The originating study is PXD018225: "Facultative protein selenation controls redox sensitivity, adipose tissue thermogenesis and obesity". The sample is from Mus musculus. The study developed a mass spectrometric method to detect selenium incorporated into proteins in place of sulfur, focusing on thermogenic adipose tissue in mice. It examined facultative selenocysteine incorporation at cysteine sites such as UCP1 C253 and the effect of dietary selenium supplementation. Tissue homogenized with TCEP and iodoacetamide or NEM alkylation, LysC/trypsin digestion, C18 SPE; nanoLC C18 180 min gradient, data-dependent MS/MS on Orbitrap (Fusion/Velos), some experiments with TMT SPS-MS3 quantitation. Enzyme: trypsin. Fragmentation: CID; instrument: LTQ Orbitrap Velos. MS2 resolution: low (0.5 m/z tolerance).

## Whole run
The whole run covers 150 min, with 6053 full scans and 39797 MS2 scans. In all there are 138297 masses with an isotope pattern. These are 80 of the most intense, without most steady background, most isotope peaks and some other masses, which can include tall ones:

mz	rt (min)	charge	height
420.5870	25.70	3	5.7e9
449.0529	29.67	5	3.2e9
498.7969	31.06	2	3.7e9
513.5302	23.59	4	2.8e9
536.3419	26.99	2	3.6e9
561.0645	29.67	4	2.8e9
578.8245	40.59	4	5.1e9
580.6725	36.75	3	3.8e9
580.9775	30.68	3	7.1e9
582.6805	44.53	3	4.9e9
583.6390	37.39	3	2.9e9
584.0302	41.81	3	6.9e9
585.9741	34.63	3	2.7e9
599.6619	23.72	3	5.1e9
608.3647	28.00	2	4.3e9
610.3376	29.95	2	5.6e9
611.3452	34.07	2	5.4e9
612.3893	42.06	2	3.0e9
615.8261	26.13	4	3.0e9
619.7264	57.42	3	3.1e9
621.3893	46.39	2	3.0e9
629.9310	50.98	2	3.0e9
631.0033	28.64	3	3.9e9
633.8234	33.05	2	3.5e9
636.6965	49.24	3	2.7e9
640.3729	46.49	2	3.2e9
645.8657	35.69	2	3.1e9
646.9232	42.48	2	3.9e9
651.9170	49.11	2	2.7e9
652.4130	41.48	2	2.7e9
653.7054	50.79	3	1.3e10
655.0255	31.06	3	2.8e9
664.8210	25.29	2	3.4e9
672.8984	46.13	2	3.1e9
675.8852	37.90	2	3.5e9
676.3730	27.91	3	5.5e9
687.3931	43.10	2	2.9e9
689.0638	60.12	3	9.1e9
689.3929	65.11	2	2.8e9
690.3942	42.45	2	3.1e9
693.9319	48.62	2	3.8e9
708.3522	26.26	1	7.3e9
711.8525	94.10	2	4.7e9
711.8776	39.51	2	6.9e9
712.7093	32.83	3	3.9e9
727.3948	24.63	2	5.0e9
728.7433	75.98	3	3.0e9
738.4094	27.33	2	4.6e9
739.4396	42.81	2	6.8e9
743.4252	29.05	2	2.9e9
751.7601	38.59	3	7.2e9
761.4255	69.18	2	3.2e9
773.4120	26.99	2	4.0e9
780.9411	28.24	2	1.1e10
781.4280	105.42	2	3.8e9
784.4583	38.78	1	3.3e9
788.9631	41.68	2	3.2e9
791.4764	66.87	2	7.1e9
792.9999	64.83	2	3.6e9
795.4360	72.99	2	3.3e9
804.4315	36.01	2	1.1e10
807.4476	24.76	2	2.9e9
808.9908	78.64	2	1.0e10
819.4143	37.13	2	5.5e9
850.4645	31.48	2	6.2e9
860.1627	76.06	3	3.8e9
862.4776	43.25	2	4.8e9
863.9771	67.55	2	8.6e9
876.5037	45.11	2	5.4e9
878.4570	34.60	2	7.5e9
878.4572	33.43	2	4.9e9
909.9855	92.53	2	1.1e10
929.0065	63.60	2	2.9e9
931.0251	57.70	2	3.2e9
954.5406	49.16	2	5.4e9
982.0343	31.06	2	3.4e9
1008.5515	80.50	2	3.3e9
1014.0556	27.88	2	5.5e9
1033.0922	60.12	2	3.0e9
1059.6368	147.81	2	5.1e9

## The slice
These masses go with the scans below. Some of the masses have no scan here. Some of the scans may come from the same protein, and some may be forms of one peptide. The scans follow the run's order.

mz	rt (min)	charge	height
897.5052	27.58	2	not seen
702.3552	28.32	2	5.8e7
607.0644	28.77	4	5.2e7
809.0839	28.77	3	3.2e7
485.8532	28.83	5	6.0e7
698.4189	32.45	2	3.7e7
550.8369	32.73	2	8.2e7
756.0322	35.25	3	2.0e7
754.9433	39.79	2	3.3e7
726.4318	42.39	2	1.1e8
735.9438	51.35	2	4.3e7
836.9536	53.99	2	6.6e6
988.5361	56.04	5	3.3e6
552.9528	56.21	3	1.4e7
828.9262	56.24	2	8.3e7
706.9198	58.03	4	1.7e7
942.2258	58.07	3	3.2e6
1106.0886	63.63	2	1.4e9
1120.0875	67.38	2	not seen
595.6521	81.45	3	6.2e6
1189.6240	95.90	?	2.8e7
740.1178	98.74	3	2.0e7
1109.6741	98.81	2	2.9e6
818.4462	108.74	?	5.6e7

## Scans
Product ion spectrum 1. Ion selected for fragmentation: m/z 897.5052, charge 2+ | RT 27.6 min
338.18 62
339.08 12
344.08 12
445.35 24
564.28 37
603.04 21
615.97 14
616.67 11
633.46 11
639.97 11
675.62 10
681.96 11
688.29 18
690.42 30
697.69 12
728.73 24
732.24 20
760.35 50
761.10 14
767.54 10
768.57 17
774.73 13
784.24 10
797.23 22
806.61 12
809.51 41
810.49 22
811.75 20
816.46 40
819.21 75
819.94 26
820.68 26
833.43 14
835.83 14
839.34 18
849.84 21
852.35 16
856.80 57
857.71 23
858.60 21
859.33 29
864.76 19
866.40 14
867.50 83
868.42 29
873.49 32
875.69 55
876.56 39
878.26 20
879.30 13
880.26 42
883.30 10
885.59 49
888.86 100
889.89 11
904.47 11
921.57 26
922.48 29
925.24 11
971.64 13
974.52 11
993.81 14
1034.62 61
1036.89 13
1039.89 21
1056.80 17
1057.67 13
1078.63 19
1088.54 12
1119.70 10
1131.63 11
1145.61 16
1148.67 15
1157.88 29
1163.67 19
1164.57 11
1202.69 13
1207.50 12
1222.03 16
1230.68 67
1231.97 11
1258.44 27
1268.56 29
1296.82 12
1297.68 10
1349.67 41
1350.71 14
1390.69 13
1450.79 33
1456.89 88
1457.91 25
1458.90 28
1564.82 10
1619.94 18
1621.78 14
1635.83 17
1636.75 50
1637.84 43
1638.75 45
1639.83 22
Fragment matches:
338.18,y2
564.28,y4
921.57,y5
1034.62,y6
1163.67,y7
1349.67,y8
675.62,y8^2
1450.79,y9
344.08,b1
445.35,b2
760.35,b4
873.49,b5
1230.68,b6
1456.89,b8
1619.94,b9
904.47,y5-17
1145.61,y7-18
888.86,precursor-18^2
1164.57,y7 13C
1350.71,y8 13C
1457.91,b8 13C
Leading candidate: (+229.16)-NTWELK(+229.16)PEYR (99%)

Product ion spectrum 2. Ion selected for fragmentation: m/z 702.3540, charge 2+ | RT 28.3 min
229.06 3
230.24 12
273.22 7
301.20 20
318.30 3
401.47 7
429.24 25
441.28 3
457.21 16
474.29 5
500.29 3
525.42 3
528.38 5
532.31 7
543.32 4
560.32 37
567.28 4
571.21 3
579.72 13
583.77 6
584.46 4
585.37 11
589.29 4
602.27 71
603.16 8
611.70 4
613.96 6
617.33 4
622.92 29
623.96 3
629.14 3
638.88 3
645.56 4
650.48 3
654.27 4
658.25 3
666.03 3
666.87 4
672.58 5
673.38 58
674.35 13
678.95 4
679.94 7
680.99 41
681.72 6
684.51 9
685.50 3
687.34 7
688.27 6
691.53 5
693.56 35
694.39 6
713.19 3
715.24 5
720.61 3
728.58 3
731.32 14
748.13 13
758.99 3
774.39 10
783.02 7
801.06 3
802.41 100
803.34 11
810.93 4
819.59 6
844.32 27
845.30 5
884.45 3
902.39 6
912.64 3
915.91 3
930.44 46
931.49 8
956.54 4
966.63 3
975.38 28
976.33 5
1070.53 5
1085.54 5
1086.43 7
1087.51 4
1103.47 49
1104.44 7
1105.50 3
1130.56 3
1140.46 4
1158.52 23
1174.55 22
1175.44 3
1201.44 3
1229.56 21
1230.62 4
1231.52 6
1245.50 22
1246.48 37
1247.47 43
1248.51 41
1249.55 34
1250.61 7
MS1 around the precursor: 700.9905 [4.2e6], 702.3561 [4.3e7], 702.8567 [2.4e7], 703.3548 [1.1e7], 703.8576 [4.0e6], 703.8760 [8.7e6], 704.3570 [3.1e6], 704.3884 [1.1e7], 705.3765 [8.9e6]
Fragment matches:
474.29,y3
602.27,y4
731.32,y5
844.32,y6
975.38,y7
1103.47,y8
301.20,b1
429.24,b2
560.32,b3
673.38,b4
802.41,b5
930.44,b6
1158.52,b7
1229.56,b8
229.06,y2-17
457.21,y3-17
713.19,y5-18
1085.54,y8-18
1086.43,y8-17
1140.46,b7-18
273.22,a1
532.31,a3
774.39,a5
1130.56,a7
693.56,precursor-18^2
603.16,y4 13C
674.35,b4 13C
803.34,b5 13C
845.30,y6 13C
931.49,b6 13C
976.33,y7 13C
1087.51,y8-17 13C
1104.44,y8 13C
1230.62,b8 13C
Leading candidate: (+229.16)-AQMLEQC(+125.05)AR (99%)

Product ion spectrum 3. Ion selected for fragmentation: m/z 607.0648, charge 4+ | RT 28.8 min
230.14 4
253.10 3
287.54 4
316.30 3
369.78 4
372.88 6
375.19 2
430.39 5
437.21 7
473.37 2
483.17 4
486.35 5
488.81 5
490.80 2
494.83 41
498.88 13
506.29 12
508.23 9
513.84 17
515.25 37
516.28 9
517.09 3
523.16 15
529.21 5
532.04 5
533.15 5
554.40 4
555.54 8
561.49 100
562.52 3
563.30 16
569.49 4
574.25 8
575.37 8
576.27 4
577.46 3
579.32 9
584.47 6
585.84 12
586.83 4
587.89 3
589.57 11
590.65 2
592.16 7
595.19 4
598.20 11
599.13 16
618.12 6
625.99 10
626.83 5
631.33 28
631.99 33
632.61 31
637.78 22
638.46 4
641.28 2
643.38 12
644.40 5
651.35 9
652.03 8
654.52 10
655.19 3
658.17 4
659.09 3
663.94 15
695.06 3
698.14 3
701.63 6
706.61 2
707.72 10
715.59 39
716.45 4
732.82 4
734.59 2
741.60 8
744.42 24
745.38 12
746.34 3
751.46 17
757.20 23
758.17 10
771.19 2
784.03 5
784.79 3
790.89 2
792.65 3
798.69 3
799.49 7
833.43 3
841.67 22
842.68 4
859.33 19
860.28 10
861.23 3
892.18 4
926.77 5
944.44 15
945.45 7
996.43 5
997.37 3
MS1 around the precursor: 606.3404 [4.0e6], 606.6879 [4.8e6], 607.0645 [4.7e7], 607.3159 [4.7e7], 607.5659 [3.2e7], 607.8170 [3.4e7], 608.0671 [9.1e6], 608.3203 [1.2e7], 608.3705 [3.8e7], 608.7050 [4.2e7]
Fragment matches:
437.21,y3
574.25,y4
631.33,y5
744.42,y6
859.33,y7
996.43,y8
498.88,y8^2
494.83,y10^3
637.78,y13^3
515.25,b3
643.38,b4
944.44,b6
651.35,b7^2
715.59,b8^2
523.16,b9^3
841.67,b10^2
561.49,b10^3
663.94,b13^3
516.28,b3 13C
644.40,b4 13C
745.38,y6 13C
860.28,y7 13C
945.45,b6 13C
997.37,y8 13C
Leading candidate: (+229.16)-IGDQWDK(+229.16)QHDLGHMMR (99%)

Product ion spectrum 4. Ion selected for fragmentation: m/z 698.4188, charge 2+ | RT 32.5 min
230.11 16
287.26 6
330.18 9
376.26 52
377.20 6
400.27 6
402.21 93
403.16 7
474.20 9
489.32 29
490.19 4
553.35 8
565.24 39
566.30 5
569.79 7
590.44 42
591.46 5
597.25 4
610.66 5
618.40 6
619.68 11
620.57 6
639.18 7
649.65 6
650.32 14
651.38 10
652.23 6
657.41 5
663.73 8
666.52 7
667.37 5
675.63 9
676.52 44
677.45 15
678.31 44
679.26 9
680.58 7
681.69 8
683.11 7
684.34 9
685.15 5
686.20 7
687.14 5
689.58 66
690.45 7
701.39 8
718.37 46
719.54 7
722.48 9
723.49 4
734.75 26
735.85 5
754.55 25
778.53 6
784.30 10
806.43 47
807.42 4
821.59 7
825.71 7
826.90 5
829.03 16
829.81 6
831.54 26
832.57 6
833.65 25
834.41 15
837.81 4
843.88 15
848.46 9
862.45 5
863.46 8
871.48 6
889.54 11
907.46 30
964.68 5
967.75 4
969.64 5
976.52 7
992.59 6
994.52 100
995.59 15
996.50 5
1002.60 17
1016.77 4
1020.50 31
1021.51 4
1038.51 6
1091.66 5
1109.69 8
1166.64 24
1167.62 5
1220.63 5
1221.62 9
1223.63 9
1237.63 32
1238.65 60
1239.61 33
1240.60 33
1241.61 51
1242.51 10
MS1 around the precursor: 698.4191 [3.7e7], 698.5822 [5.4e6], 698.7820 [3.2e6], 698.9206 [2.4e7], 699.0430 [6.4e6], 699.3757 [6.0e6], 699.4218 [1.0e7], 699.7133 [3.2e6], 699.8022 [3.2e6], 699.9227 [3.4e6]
Fragment matches:
376.26,y1
489.32,y2
590.44,y3
718.37,y4
831.54,y5
994.52,y6
1109.69,y7
287.26,b1
402.21,b2
565.24,b3
678.31,b4
806.43,b5
907.46,b6
1020.50,b7
701.39,y4-17
976.52,y6-18
1091.66,y7-18
1002.60,b7-18
650.32,a4
689.58,precursor-18^2
377.20,y1 13C
403.16,b2 13C
490.19,y2 13C
566.30,b3 13C
591.46,y3 13C
679.26,b4 13C
719.54,y4 13C
807.42,b5 13C
832.57,y5 13C
995.59,y6 13C
1021.51,b7 13C
Leading candidate: (+229.16)-GDYIQTLK(+229.16) (99%)

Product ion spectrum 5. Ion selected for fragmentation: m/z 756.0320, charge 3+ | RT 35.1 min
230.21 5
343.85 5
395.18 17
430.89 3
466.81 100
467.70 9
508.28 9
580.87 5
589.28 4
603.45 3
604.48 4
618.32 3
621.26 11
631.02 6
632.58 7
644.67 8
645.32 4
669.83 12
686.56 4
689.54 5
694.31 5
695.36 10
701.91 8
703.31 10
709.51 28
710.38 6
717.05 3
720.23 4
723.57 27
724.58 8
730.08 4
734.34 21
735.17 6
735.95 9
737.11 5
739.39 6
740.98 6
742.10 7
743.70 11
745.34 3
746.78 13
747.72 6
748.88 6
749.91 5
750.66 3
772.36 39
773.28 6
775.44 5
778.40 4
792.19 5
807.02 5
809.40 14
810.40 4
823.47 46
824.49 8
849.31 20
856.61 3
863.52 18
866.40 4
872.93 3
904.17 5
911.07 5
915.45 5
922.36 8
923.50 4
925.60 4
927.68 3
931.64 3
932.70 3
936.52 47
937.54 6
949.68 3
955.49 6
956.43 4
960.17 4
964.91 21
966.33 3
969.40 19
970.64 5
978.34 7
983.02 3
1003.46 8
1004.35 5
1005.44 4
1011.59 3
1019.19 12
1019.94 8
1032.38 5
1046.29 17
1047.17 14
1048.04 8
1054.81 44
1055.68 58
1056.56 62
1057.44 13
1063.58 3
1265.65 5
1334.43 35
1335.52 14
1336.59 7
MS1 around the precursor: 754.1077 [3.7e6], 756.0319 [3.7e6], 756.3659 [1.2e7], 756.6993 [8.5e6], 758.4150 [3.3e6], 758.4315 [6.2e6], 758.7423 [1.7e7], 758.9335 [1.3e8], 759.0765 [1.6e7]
Fragment matches:
395.18,y3
621.26,y5
849.31,y6
978.34,y7
1334.43,y9
969.40,y12^2
686.56,b2
466.81,b4^2
644.67,b6^2
709.51,b7^2
823.47,b8^2
936.52,b10^2
964.91,b11^2
1046.29,b12^2
1335.52,y9 13C
Leading candidate: (+229.16)-VK(+229.16)MDC(+125.05)QEC(+125.05)PEGYR (99%)

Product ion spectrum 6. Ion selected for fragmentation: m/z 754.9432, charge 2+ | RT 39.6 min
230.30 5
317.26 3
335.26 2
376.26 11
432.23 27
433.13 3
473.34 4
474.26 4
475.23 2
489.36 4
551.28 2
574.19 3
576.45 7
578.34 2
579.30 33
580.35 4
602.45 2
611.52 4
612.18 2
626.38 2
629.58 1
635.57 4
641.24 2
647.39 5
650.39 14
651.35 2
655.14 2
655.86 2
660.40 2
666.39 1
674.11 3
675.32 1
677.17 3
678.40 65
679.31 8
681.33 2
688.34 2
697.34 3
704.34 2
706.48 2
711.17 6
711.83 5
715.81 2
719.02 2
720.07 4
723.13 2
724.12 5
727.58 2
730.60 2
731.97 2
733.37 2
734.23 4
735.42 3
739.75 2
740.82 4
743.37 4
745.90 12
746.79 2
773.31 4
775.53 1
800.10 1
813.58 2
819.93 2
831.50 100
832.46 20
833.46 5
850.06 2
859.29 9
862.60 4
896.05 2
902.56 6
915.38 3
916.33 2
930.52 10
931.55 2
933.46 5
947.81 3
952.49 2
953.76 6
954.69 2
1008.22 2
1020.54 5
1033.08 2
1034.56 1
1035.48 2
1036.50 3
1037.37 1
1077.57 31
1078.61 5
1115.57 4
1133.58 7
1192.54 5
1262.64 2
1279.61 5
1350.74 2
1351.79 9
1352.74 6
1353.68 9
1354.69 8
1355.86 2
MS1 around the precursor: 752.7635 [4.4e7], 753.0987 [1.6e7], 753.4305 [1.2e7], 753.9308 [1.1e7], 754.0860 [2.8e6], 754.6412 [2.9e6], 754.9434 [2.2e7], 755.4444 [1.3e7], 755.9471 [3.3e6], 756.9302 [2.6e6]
Fragment matches:
376.26,y1
489.36,y2
576.45,y3
647.39,y4
831.50,y6
930.52,y7
1077.57,y8
317.26,b1
432.23,b2
579.30,b3
678.40,b4
933.46,b7
1020.54,b8
1133.58,b9
813.58,y6-18
660.40,b4-18
915.38,b7-18
1115.57,b9-18
551.28,a3
650.39,a4
745.90,precursor-18^2
433.13,b2 13C
580.35,b3 13C
679.31,b4 13C
832.46,y6 13C
931.55,y7 13C
1078.61,y8 13C
Leading candidate: (+229.16)-SDFVPSASIK(+229.16) (99%)

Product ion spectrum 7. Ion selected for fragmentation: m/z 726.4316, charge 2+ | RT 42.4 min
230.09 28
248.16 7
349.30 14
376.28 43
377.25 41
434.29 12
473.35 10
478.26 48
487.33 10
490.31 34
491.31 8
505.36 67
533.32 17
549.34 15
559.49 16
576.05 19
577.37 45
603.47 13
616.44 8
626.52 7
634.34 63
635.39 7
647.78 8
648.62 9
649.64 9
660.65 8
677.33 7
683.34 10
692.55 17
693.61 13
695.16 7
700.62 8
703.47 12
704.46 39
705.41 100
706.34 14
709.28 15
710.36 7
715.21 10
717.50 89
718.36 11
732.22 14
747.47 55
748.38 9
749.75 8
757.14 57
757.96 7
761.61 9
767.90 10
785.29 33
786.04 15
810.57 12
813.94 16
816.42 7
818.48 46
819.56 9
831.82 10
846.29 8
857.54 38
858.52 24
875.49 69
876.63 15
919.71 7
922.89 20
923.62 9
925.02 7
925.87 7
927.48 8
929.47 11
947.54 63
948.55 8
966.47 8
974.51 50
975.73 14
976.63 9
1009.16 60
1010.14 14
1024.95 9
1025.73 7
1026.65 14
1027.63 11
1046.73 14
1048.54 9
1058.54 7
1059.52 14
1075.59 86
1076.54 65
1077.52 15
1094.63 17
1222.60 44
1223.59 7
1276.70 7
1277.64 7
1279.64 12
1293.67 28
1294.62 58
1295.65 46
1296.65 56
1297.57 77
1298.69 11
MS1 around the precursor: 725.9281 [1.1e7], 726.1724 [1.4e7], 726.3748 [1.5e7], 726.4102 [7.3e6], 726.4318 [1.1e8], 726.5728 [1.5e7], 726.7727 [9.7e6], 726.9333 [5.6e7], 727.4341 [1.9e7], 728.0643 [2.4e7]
Fragment matches:
376.28,y1
505.36,y2
634.34,y3
747.47,y4
875.49,y5
974.51,y6
1075.59,y7
478.26,b2
577.37,b3
705.41,b4
818.48,b5
947.54,b6
487.33,y2-18
616.44,y3-18
929.47,b6-18
1059.52,b7-17
349.30,a1
549.34,a3
677.33,a4
1048.54,a7
717.50,precursor-18^2
635.39,y3 13C
706.34,b4 13C
748.38,y4 13C
819.56,b5 13C
876.63,y5 13C
948.55,b6 13C
Leading candidate: (+229.16)-FTVQIEEK(+229.16) (99%)

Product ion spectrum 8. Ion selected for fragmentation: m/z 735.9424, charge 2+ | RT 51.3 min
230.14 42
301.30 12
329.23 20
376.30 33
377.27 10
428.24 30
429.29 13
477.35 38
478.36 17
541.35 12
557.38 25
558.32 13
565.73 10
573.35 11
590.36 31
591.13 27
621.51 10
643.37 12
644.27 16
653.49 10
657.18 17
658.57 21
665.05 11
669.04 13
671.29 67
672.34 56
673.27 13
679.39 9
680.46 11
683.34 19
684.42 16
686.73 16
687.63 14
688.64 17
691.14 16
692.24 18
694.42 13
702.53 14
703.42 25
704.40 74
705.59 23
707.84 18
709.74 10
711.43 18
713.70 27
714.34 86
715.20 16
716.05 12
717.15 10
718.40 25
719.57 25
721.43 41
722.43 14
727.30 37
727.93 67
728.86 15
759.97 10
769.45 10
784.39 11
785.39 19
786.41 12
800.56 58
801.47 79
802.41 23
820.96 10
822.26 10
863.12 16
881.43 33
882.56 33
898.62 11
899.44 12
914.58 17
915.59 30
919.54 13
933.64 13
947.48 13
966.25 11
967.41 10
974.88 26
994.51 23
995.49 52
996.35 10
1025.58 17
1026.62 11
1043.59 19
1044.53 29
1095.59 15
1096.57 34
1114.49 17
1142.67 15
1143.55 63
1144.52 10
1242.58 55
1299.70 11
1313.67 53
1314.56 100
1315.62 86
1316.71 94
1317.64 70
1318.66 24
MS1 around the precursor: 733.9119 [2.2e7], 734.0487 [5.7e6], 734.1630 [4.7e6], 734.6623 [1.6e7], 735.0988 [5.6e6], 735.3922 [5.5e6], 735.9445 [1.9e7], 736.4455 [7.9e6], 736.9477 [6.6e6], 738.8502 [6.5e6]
Fragment matches:
376.30,y1
477.35,y2
590.36,y3
703.42,y4
800.56,y5
914.58,y6
1142.67,y7
329.23,b1
557.38,b2
671.29,b3
881.43,b5
994.51,b6
1095.59,b7
573.35,y3-17
301.30,a1
643.37,a3
727.30,precursor-18^2
377.27,y1 13C
Leading candidate: (+229.16)-VC(+125.05)NPIITK(+229.16) (90%)

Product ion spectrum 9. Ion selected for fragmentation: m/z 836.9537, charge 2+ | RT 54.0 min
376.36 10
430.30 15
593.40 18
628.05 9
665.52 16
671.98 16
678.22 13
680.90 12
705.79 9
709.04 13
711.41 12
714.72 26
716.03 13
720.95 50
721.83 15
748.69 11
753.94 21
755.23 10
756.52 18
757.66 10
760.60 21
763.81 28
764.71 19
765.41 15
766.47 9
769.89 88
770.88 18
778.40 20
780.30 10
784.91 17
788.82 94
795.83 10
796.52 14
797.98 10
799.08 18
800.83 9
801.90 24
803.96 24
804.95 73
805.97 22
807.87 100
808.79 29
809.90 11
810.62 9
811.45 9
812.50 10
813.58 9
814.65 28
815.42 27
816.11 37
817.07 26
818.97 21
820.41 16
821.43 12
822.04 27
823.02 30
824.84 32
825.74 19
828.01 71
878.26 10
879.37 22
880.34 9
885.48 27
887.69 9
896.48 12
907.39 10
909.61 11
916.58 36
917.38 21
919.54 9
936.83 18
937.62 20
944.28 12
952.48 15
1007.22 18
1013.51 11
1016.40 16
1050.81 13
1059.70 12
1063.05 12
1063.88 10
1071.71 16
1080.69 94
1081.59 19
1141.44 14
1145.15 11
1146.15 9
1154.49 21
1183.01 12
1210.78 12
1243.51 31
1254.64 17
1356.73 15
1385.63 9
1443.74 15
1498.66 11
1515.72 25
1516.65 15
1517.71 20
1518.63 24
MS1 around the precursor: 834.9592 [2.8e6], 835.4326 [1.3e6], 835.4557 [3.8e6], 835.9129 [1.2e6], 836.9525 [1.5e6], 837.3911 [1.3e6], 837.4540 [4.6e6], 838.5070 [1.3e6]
Fragment matches:
788.82,y6
1080.69,y8
1243.51,y9
1356.73,y10
430.30,b2
593.40,b3
756.52,b4
885.48,b5
1013.51,b6
1254.64,b8
1385.63,b9
828.01,precursor-18^2
757.66,b4 13C
1081.59,y8 13C
Leading candidate: (+229.16)-SLYYEQQLMLR (99%)

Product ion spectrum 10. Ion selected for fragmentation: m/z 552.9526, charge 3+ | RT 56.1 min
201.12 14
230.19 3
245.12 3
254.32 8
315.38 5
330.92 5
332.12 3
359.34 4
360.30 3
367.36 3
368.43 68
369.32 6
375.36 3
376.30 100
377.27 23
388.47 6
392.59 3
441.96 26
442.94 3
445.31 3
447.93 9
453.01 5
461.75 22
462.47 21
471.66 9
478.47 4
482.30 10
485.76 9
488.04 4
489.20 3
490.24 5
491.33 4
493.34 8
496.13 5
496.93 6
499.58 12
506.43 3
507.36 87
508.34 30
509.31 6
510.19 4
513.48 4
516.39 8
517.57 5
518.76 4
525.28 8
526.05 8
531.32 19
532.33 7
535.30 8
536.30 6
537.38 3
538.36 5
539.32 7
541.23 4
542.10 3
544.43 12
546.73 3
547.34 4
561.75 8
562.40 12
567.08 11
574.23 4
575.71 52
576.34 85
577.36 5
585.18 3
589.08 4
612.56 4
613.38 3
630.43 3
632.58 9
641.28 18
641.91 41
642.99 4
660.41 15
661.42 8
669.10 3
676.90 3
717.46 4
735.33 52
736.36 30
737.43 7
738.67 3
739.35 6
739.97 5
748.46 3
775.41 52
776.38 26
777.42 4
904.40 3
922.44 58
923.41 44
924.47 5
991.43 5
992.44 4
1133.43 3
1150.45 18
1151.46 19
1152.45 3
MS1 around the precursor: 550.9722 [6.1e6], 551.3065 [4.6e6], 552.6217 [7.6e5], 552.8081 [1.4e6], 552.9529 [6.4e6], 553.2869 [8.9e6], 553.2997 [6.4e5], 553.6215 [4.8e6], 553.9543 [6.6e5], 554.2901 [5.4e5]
Fragment matches:
376.30,y1
507.36,y2
254.32,y2^2
735.33,y3
368.43,y3^2
441.96,y4^2
499.58,y5^2
531.32,b3
660.41,b4
775.41,b5
922.44,b6
461.75,b6^2
1150.45,b7
575.71,b7^2
641.28,b8^2
377.27,y1 13C
508.34,y2 13C
532.33,b3 13C
661.42,b4 13C
736.36,y3 13C
776.38,b5 13C
923.41,b6 13C
Leading candidate: (+229.16)-TTVEDFC(+125.05)MK(+229.16) (99%)

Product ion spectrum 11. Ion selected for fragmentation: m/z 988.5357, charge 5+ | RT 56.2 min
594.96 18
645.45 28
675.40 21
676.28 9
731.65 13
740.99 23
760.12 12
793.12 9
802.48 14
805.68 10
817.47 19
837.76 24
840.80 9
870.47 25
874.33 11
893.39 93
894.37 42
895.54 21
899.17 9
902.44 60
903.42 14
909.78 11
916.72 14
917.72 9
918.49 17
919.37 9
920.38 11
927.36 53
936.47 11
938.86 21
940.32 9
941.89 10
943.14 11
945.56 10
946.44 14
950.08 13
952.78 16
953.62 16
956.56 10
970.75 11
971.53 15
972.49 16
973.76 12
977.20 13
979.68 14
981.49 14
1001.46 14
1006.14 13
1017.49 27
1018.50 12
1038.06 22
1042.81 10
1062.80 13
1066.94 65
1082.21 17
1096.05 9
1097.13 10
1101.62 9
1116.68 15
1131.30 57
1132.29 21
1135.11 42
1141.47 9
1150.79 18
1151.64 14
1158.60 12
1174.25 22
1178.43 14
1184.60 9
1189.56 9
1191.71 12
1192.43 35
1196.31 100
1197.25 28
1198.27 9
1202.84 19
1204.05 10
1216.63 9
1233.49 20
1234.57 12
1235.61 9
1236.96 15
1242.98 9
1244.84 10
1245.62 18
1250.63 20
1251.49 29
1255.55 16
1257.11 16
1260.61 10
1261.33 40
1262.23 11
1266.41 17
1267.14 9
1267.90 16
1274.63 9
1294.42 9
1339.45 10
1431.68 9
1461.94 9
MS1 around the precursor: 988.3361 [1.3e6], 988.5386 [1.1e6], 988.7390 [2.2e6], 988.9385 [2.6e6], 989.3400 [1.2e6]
Fragment matches:
675.40,y6
918.49,y8
1017.49,y9
1233.49,y11
1131.30,y18^2
594.96,b8^2
1339.45,b19^2
893.39,b19^3
676.28,y6 13C
919.37,y8 13C
1018.50,y9 13C
1234.57,y11 13C
Leading candidate: (+229.16)-GDSPASSK(+229.16)PVSINYK(+229.16)TEIDK(+229.16)PSQMQVTDVQDNSISVR as its M+1 isotope (30%) or (+229.16)-GDSPASSK(+229.16)PVSINYK(+229.16)TEIDK(+229.16)PSQMQ(+0.98)VTDVQDNSISVR (10%) or (+229.16)-GDSPASSK(+229.16)PVSINYK(+229.16)TEIDK(+229.16)PSQ(+0.98)MQVTDVQDNSISVR (5%) or (+229.16)-GDSPASSK(+229.16)PVSINYK(+229.16)TEIDK(+229.16)PSQMQVTDVQ(+0.98)DNSISVR (5%) or none of these (50%)

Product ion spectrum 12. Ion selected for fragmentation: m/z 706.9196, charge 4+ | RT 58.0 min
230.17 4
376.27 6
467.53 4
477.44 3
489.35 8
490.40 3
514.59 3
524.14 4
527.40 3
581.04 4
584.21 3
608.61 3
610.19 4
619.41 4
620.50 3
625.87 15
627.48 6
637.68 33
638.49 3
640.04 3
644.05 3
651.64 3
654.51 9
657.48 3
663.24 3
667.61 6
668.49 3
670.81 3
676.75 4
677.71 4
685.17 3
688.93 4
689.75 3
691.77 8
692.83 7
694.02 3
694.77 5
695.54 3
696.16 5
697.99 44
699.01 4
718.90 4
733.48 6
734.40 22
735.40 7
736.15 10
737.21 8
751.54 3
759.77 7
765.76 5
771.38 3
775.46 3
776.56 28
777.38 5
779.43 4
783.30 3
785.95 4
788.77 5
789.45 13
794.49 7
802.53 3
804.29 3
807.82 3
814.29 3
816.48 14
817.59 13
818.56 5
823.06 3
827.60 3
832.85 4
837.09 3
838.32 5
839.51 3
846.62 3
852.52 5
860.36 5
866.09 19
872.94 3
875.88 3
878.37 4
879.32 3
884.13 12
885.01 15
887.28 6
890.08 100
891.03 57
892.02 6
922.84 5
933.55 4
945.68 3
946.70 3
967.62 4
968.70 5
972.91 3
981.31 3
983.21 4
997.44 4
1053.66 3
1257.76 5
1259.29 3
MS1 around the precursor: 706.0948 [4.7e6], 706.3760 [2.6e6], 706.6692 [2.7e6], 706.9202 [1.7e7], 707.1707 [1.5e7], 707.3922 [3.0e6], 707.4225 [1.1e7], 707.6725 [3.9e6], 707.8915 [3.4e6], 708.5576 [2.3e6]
Fragment matches:
376.27,y1
733.48,y2
933.55,y4
637.68,y7^2
625.87,y10^3
697.99,y12^3
736.15,y13^3
619.41,b3
734.40,b4
654.51,b7^2
776.56,b9^2
890.08,b11^2
735.40,b4 13C
Leading candidate: (+229.16)-FLEDSEK(+229.16)EDLNITVK(+229.16)K(+229.16) (99%)

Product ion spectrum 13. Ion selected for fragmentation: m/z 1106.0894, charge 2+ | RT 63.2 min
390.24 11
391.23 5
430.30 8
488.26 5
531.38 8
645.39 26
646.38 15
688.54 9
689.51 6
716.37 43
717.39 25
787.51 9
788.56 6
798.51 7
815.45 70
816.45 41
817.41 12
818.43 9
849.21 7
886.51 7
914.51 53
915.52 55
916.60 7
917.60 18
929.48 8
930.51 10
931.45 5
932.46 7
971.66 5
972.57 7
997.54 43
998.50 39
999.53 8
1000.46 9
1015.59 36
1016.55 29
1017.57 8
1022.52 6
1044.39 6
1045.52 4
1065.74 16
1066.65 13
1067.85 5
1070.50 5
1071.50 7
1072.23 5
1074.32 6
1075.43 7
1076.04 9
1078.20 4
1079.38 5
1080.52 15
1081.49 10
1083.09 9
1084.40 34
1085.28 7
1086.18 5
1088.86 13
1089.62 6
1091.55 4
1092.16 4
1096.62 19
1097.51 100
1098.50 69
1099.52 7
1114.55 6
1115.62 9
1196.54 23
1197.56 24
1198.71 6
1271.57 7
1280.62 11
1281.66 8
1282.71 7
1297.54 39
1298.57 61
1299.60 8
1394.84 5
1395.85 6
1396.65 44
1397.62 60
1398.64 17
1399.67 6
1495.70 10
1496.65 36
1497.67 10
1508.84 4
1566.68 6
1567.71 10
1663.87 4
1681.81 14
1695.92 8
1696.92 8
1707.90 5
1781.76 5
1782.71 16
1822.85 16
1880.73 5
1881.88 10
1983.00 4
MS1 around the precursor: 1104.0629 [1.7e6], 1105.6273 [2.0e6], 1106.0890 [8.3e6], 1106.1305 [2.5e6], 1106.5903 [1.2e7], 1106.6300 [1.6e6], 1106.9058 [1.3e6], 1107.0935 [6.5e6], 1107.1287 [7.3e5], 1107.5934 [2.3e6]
Fragment matches:
390.24,y3
929.48,y7
1000.46,y8
1097.51,y9
1196.54,y10
1297.54,y11
1396.65,y12
1495.70,y13
1566.68,y14
1781.76,y16
430.30,b2
531.38,b3
645.39,b4
716.37,b5
815.45,b6
914.51,b7
1015.59,b8
1114.55,b9
1282.71,b11
488.26,y4-17
1079.38,y9-18
1080.52,y9-17
1280.62,y11-17
1663.87,y15-17
798.51,b6-17
997.54,b8-18
1096.62,b9-18
787.51,a6
886.51,a7
717.39,b5 13C
816.45,b6 13C
1016.55,b8 13C
1081.49,y9-17 13C
1098.50,y9 13C
1281.66,y11-17 13C
Leading candidate: (+229.16)-TVTNAVVTVPAYFNDSQR (99%)

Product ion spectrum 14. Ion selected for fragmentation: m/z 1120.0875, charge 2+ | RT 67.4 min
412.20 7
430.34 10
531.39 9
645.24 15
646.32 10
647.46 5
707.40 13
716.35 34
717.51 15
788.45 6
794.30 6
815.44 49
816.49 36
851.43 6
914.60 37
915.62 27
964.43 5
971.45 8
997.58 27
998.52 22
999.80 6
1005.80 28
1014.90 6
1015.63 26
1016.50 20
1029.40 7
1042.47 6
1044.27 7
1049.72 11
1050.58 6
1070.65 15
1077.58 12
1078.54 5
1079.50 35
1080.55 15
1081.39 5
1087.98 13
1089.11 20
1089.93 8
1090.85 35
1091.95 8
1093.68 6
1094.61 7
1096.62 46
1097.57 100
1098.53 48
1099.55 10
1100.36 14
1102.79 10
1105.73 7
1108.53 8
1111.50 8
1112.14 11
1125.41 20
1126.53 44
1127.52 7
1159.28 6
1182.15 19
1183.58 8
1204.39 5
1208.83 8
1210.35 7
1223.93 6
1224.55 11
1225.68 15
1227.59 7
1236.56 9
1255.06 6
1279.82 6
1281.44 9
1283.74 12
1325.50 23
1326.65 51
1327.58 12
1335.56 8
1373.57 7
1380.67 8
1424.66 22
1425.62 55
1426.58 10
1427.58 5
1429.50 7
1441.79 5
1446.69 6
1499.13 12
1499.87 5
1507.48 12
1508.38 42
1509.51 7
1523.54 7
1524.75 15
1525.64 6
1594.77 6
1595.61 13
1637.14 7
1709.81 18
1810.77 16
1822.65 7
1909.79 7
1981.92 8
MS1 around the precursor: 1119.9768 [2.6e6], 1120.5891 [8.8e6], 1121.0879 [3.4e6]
Relative to scan 13, the neutral mass is about 28.00 Da heavier. The peaks in common include that scan's b2, b3, b4, b5, b6, b7 and b8. Shifted by that mass: scan 13's y9 to 1125.41, y10 to 1224.55, y11 to 1325.50, y12 to 1424.66, y14 to 1594.77.
Fragment matches:
794.30,y6
1125.41,y9
1224.55,y10
1325.50,y11
1424.66,y12
1594.77,y14
430.34,b2
531.39,b3
645.24,b4
716.35,b5
815.44,b6
914.60,b7
1015.63,b8
1108.53,y9-17
412.20,b2-18
997.58,b8-18
1096.62,b9-18
1097.57,b9-17
717.51,b5 13C
915.62,b7 13C
1016.50,b8 13C
1098.53,b9-17 13C
Leading candidate: (+229.16)-TVTNAVVTVPAYFNDS(+27.99)QR (80%) or none of these (20%)

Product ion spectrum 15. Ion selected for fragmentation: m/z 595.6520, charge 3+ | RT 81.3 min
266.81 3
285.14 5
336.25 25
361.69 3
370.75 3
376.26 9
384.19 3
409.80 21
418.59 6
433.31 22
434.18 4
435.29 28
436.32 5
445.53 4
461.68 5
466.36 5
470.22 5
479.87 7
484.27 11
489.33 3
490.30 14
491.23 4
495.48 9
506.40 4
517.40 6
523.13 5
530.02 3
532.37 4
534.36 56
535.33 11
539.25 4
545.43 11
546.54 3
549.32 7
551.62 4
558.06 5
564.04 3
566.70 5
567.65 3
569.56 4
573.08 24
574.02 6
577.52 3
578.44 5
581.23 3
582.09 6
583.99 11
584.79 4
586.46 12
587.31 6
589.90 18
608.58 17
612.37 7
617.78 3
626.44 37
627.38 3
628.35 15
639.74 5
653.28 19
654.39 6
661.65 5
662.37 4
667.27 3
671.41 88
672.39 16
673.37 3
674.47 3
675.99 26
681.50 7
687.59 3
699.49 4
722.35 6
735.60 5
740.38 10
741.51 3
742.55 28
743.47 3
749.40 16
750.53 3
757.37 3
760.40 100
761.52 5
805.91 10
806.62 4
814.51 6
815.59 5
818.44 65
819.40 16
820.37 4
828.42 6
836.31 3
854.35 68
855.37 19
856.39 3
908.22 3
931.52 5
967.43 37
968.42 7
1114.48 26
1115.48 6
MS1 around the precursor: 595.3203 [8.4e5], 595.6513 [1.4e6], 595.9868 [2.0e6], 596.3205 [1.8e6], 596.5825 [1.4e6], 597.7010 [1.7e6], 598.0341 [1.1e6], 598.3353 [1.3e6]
Fragment matches:
435.29,y3
534.36,y4
671.41,y5
336.25,y5^2
818.44,y6
409.80,y6^2
931.52,y7
490.30,b2
653.28,b3
854.35,b5
967.43,b6
484.27,b6^2
1114.48,b7
626.44,b8^2
675.99,b9^2
749.40,b10^2
805.91,b11^2
722.35,b4-18
836.31,b5-18
740.38,b4 or b10-18^2
589.90,precursor-18^3
436.32,y3 13C
491.23,b2 13C
535.33,y4 13C
672.39,y5 13C
819.40,y6 13C
855.37,b5 13C
968.42,b6 13C
1115.48,b7 13C
Leading candidate: (+229.16)-EMYSNIFHVFIR (99%)

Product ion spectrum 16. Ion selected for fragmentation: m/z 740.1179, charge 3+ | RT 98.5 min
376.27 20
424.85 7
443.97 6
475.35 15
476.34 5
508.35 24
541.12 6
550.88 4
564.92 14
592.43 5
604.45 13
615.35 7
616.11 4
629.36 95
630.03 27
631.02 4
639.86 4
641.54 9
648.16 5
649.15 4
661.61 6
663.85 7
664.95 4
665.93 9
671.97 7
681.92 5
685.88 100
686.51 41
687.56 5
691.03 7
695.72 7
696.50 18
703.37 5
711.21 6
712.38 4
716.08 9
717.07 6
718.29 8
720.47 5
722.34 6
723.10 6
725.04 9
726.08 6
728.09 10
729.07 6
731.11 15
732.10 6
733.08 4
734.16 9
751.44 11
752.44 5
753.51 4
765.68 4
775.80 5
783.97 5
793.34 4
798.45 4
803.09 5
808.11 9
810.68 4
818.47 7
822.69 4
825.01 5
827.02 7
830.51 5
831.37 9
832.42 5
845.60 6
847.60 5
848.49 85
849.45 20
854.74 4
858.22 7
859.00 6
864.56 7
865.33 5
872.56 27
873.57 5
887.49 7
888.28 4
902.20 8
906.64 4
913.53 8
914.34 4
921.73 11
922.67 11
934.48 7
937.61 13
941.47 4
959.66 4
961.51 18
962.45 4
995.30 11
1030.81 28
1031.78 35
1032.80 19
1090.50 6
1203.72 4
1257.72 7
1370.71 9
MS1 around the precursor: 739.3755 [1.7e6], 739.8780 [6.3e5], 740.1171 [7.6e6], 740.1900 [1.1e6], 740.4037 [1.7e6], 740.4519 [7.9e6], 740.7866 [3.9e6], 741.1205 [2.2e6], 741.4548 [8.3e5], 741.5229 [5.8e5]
Fragment matches:
376.27,y1
475.35,y2
604.45,y3
751.44,y4
848.49,y5
961.51,y6
1203.72,y8
845.60,y10^2
902.20,y11^2
937.61,y12^2
508.35,b5^2
564.92,b6^2
1257.72,b7
629.36,b7^2
1370.71,b8
685.88,b8^2
808.11,b10^2
872.56,b11^2
830.51,y5-18
913.53,b12-17^2 or b12-18^2
476.34,y2 13C
752.44,y4 13C
849.45,y5 13C
962.45,y6 13C
Leading candidate: (+229.16)-DALK(+229.16)ELELPFEVK(+229.16) (99%)

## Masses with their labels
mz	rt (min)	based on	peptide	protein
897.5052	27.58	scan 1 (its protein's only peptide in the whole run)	(+229.16)-NTWELK(+229.16)PEYR	Gtf2f2 (rests on one peptide)
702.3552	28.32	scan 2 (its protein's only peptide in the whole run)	(+229.16)-AQMLEQC(+125.05)AR	Myo19 (rests on one peptide)
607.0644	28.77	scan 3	(+229.16)-IGDQWDK(+229.16)QHDLGHMMR	Fn1
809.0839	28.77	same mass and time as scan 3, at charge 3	(+229.16)-IGDQWDK(+229.16)QHDLGHMMR	Fn1
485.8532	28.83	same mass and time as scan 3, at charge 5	(+229.16)-IGDQWDK(+229.16)QHDLGHMMR	Fn1
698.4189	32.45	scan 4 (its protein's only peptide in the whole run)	(+229.16)-GDYIQTLK(+229.16)	Ttyh2 (rests on one peptide)
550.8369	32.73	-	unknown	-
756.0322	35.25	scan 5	(+229.16)-VK(+229.16)MDC(+125.05)QEC(+125.05)PEGYR	Flna
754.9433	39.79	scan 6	(+229.16)-SDFVPSASIK(+229.16)	Vps13d
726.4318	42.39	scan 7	(+229.16)-FTVQIEEK(+229.16)	Vps13d
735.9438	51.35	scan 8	(+229.16)-VC(+125.05)NPIITK(+229.16)	Hspa8
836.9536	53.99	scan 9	(+229.16)-SLYYEQQLMLR	Vps13d
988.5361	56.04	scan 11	(+229.16)-GDSPASSK(+229.16)PVSINYK(+229.16)TEIDK(+229.16)PSQMQVTDVQDNSISVR as its M+1 isotope (only a guess)	Fn1, if the peptide is right
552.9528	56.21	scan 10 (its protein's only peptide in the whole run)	(+229.16)-TTVEDFC(+125.05)MK(+229.16)	Drg1 (rests on one peptide)
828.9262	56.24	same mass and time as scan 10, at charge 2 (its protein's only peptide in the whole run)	(+229.16)-TTVEDFC(+125.05)MK(+229.16)	Drg1 (rests on one peptide)
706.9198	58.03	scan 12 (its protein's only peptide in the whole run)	(+229.16)-FLEDSEK(+229.16)EDLNITVK(+229.16)K(+229.16)	Oma1 (rests on one peptide)
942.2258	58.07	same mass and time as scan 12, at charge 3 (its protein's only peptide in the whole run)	(+229.16)-FLEDSEK(+229.16)EDLNITVK(+229.16)K(+229.16)	Oma1 (rests on one peptide)
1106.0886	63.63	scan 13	(+229.16)-TVTNAVVTVPAYFNDSQR	Hspa8
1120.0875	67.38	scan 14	(+229.16)-TVTNAVVTVPAYFNDS(+27.99)QR (uncertain)	Hspa8, if the peptide is right
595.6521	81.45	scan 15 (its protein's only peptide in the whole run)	(+229.16)-EMYSNIFHVFIR	Slc25a42 (rests on one peptide)
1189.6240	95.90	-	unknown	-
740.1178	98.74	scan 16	(+229.16)-DALK(+229.16)ELELPFEVK(+229.16)	Vps13d
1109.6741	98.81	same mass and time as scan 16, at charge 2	(+229.16)-DALK(+229.16)ELELPFEVK(+229.16)	Vps13d
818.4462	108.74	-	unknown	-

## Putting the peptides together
- Scans 6, 7, 9 and 16: 4 peptides of Vacuolar protein sorting 13D (Vps13d, B1ART2). These scans cover residues 45-57, 2121-2130, 3939-3946 and 4368-4378 of its 4390 residues.
- Scans 8 and 13: 2 peptides of Heat shock cognate 71 kDa protein (Hspa8, P63017). These scans cover residues 138-155 and 602-609 of its 646 residues. Scan 14 may belong here too.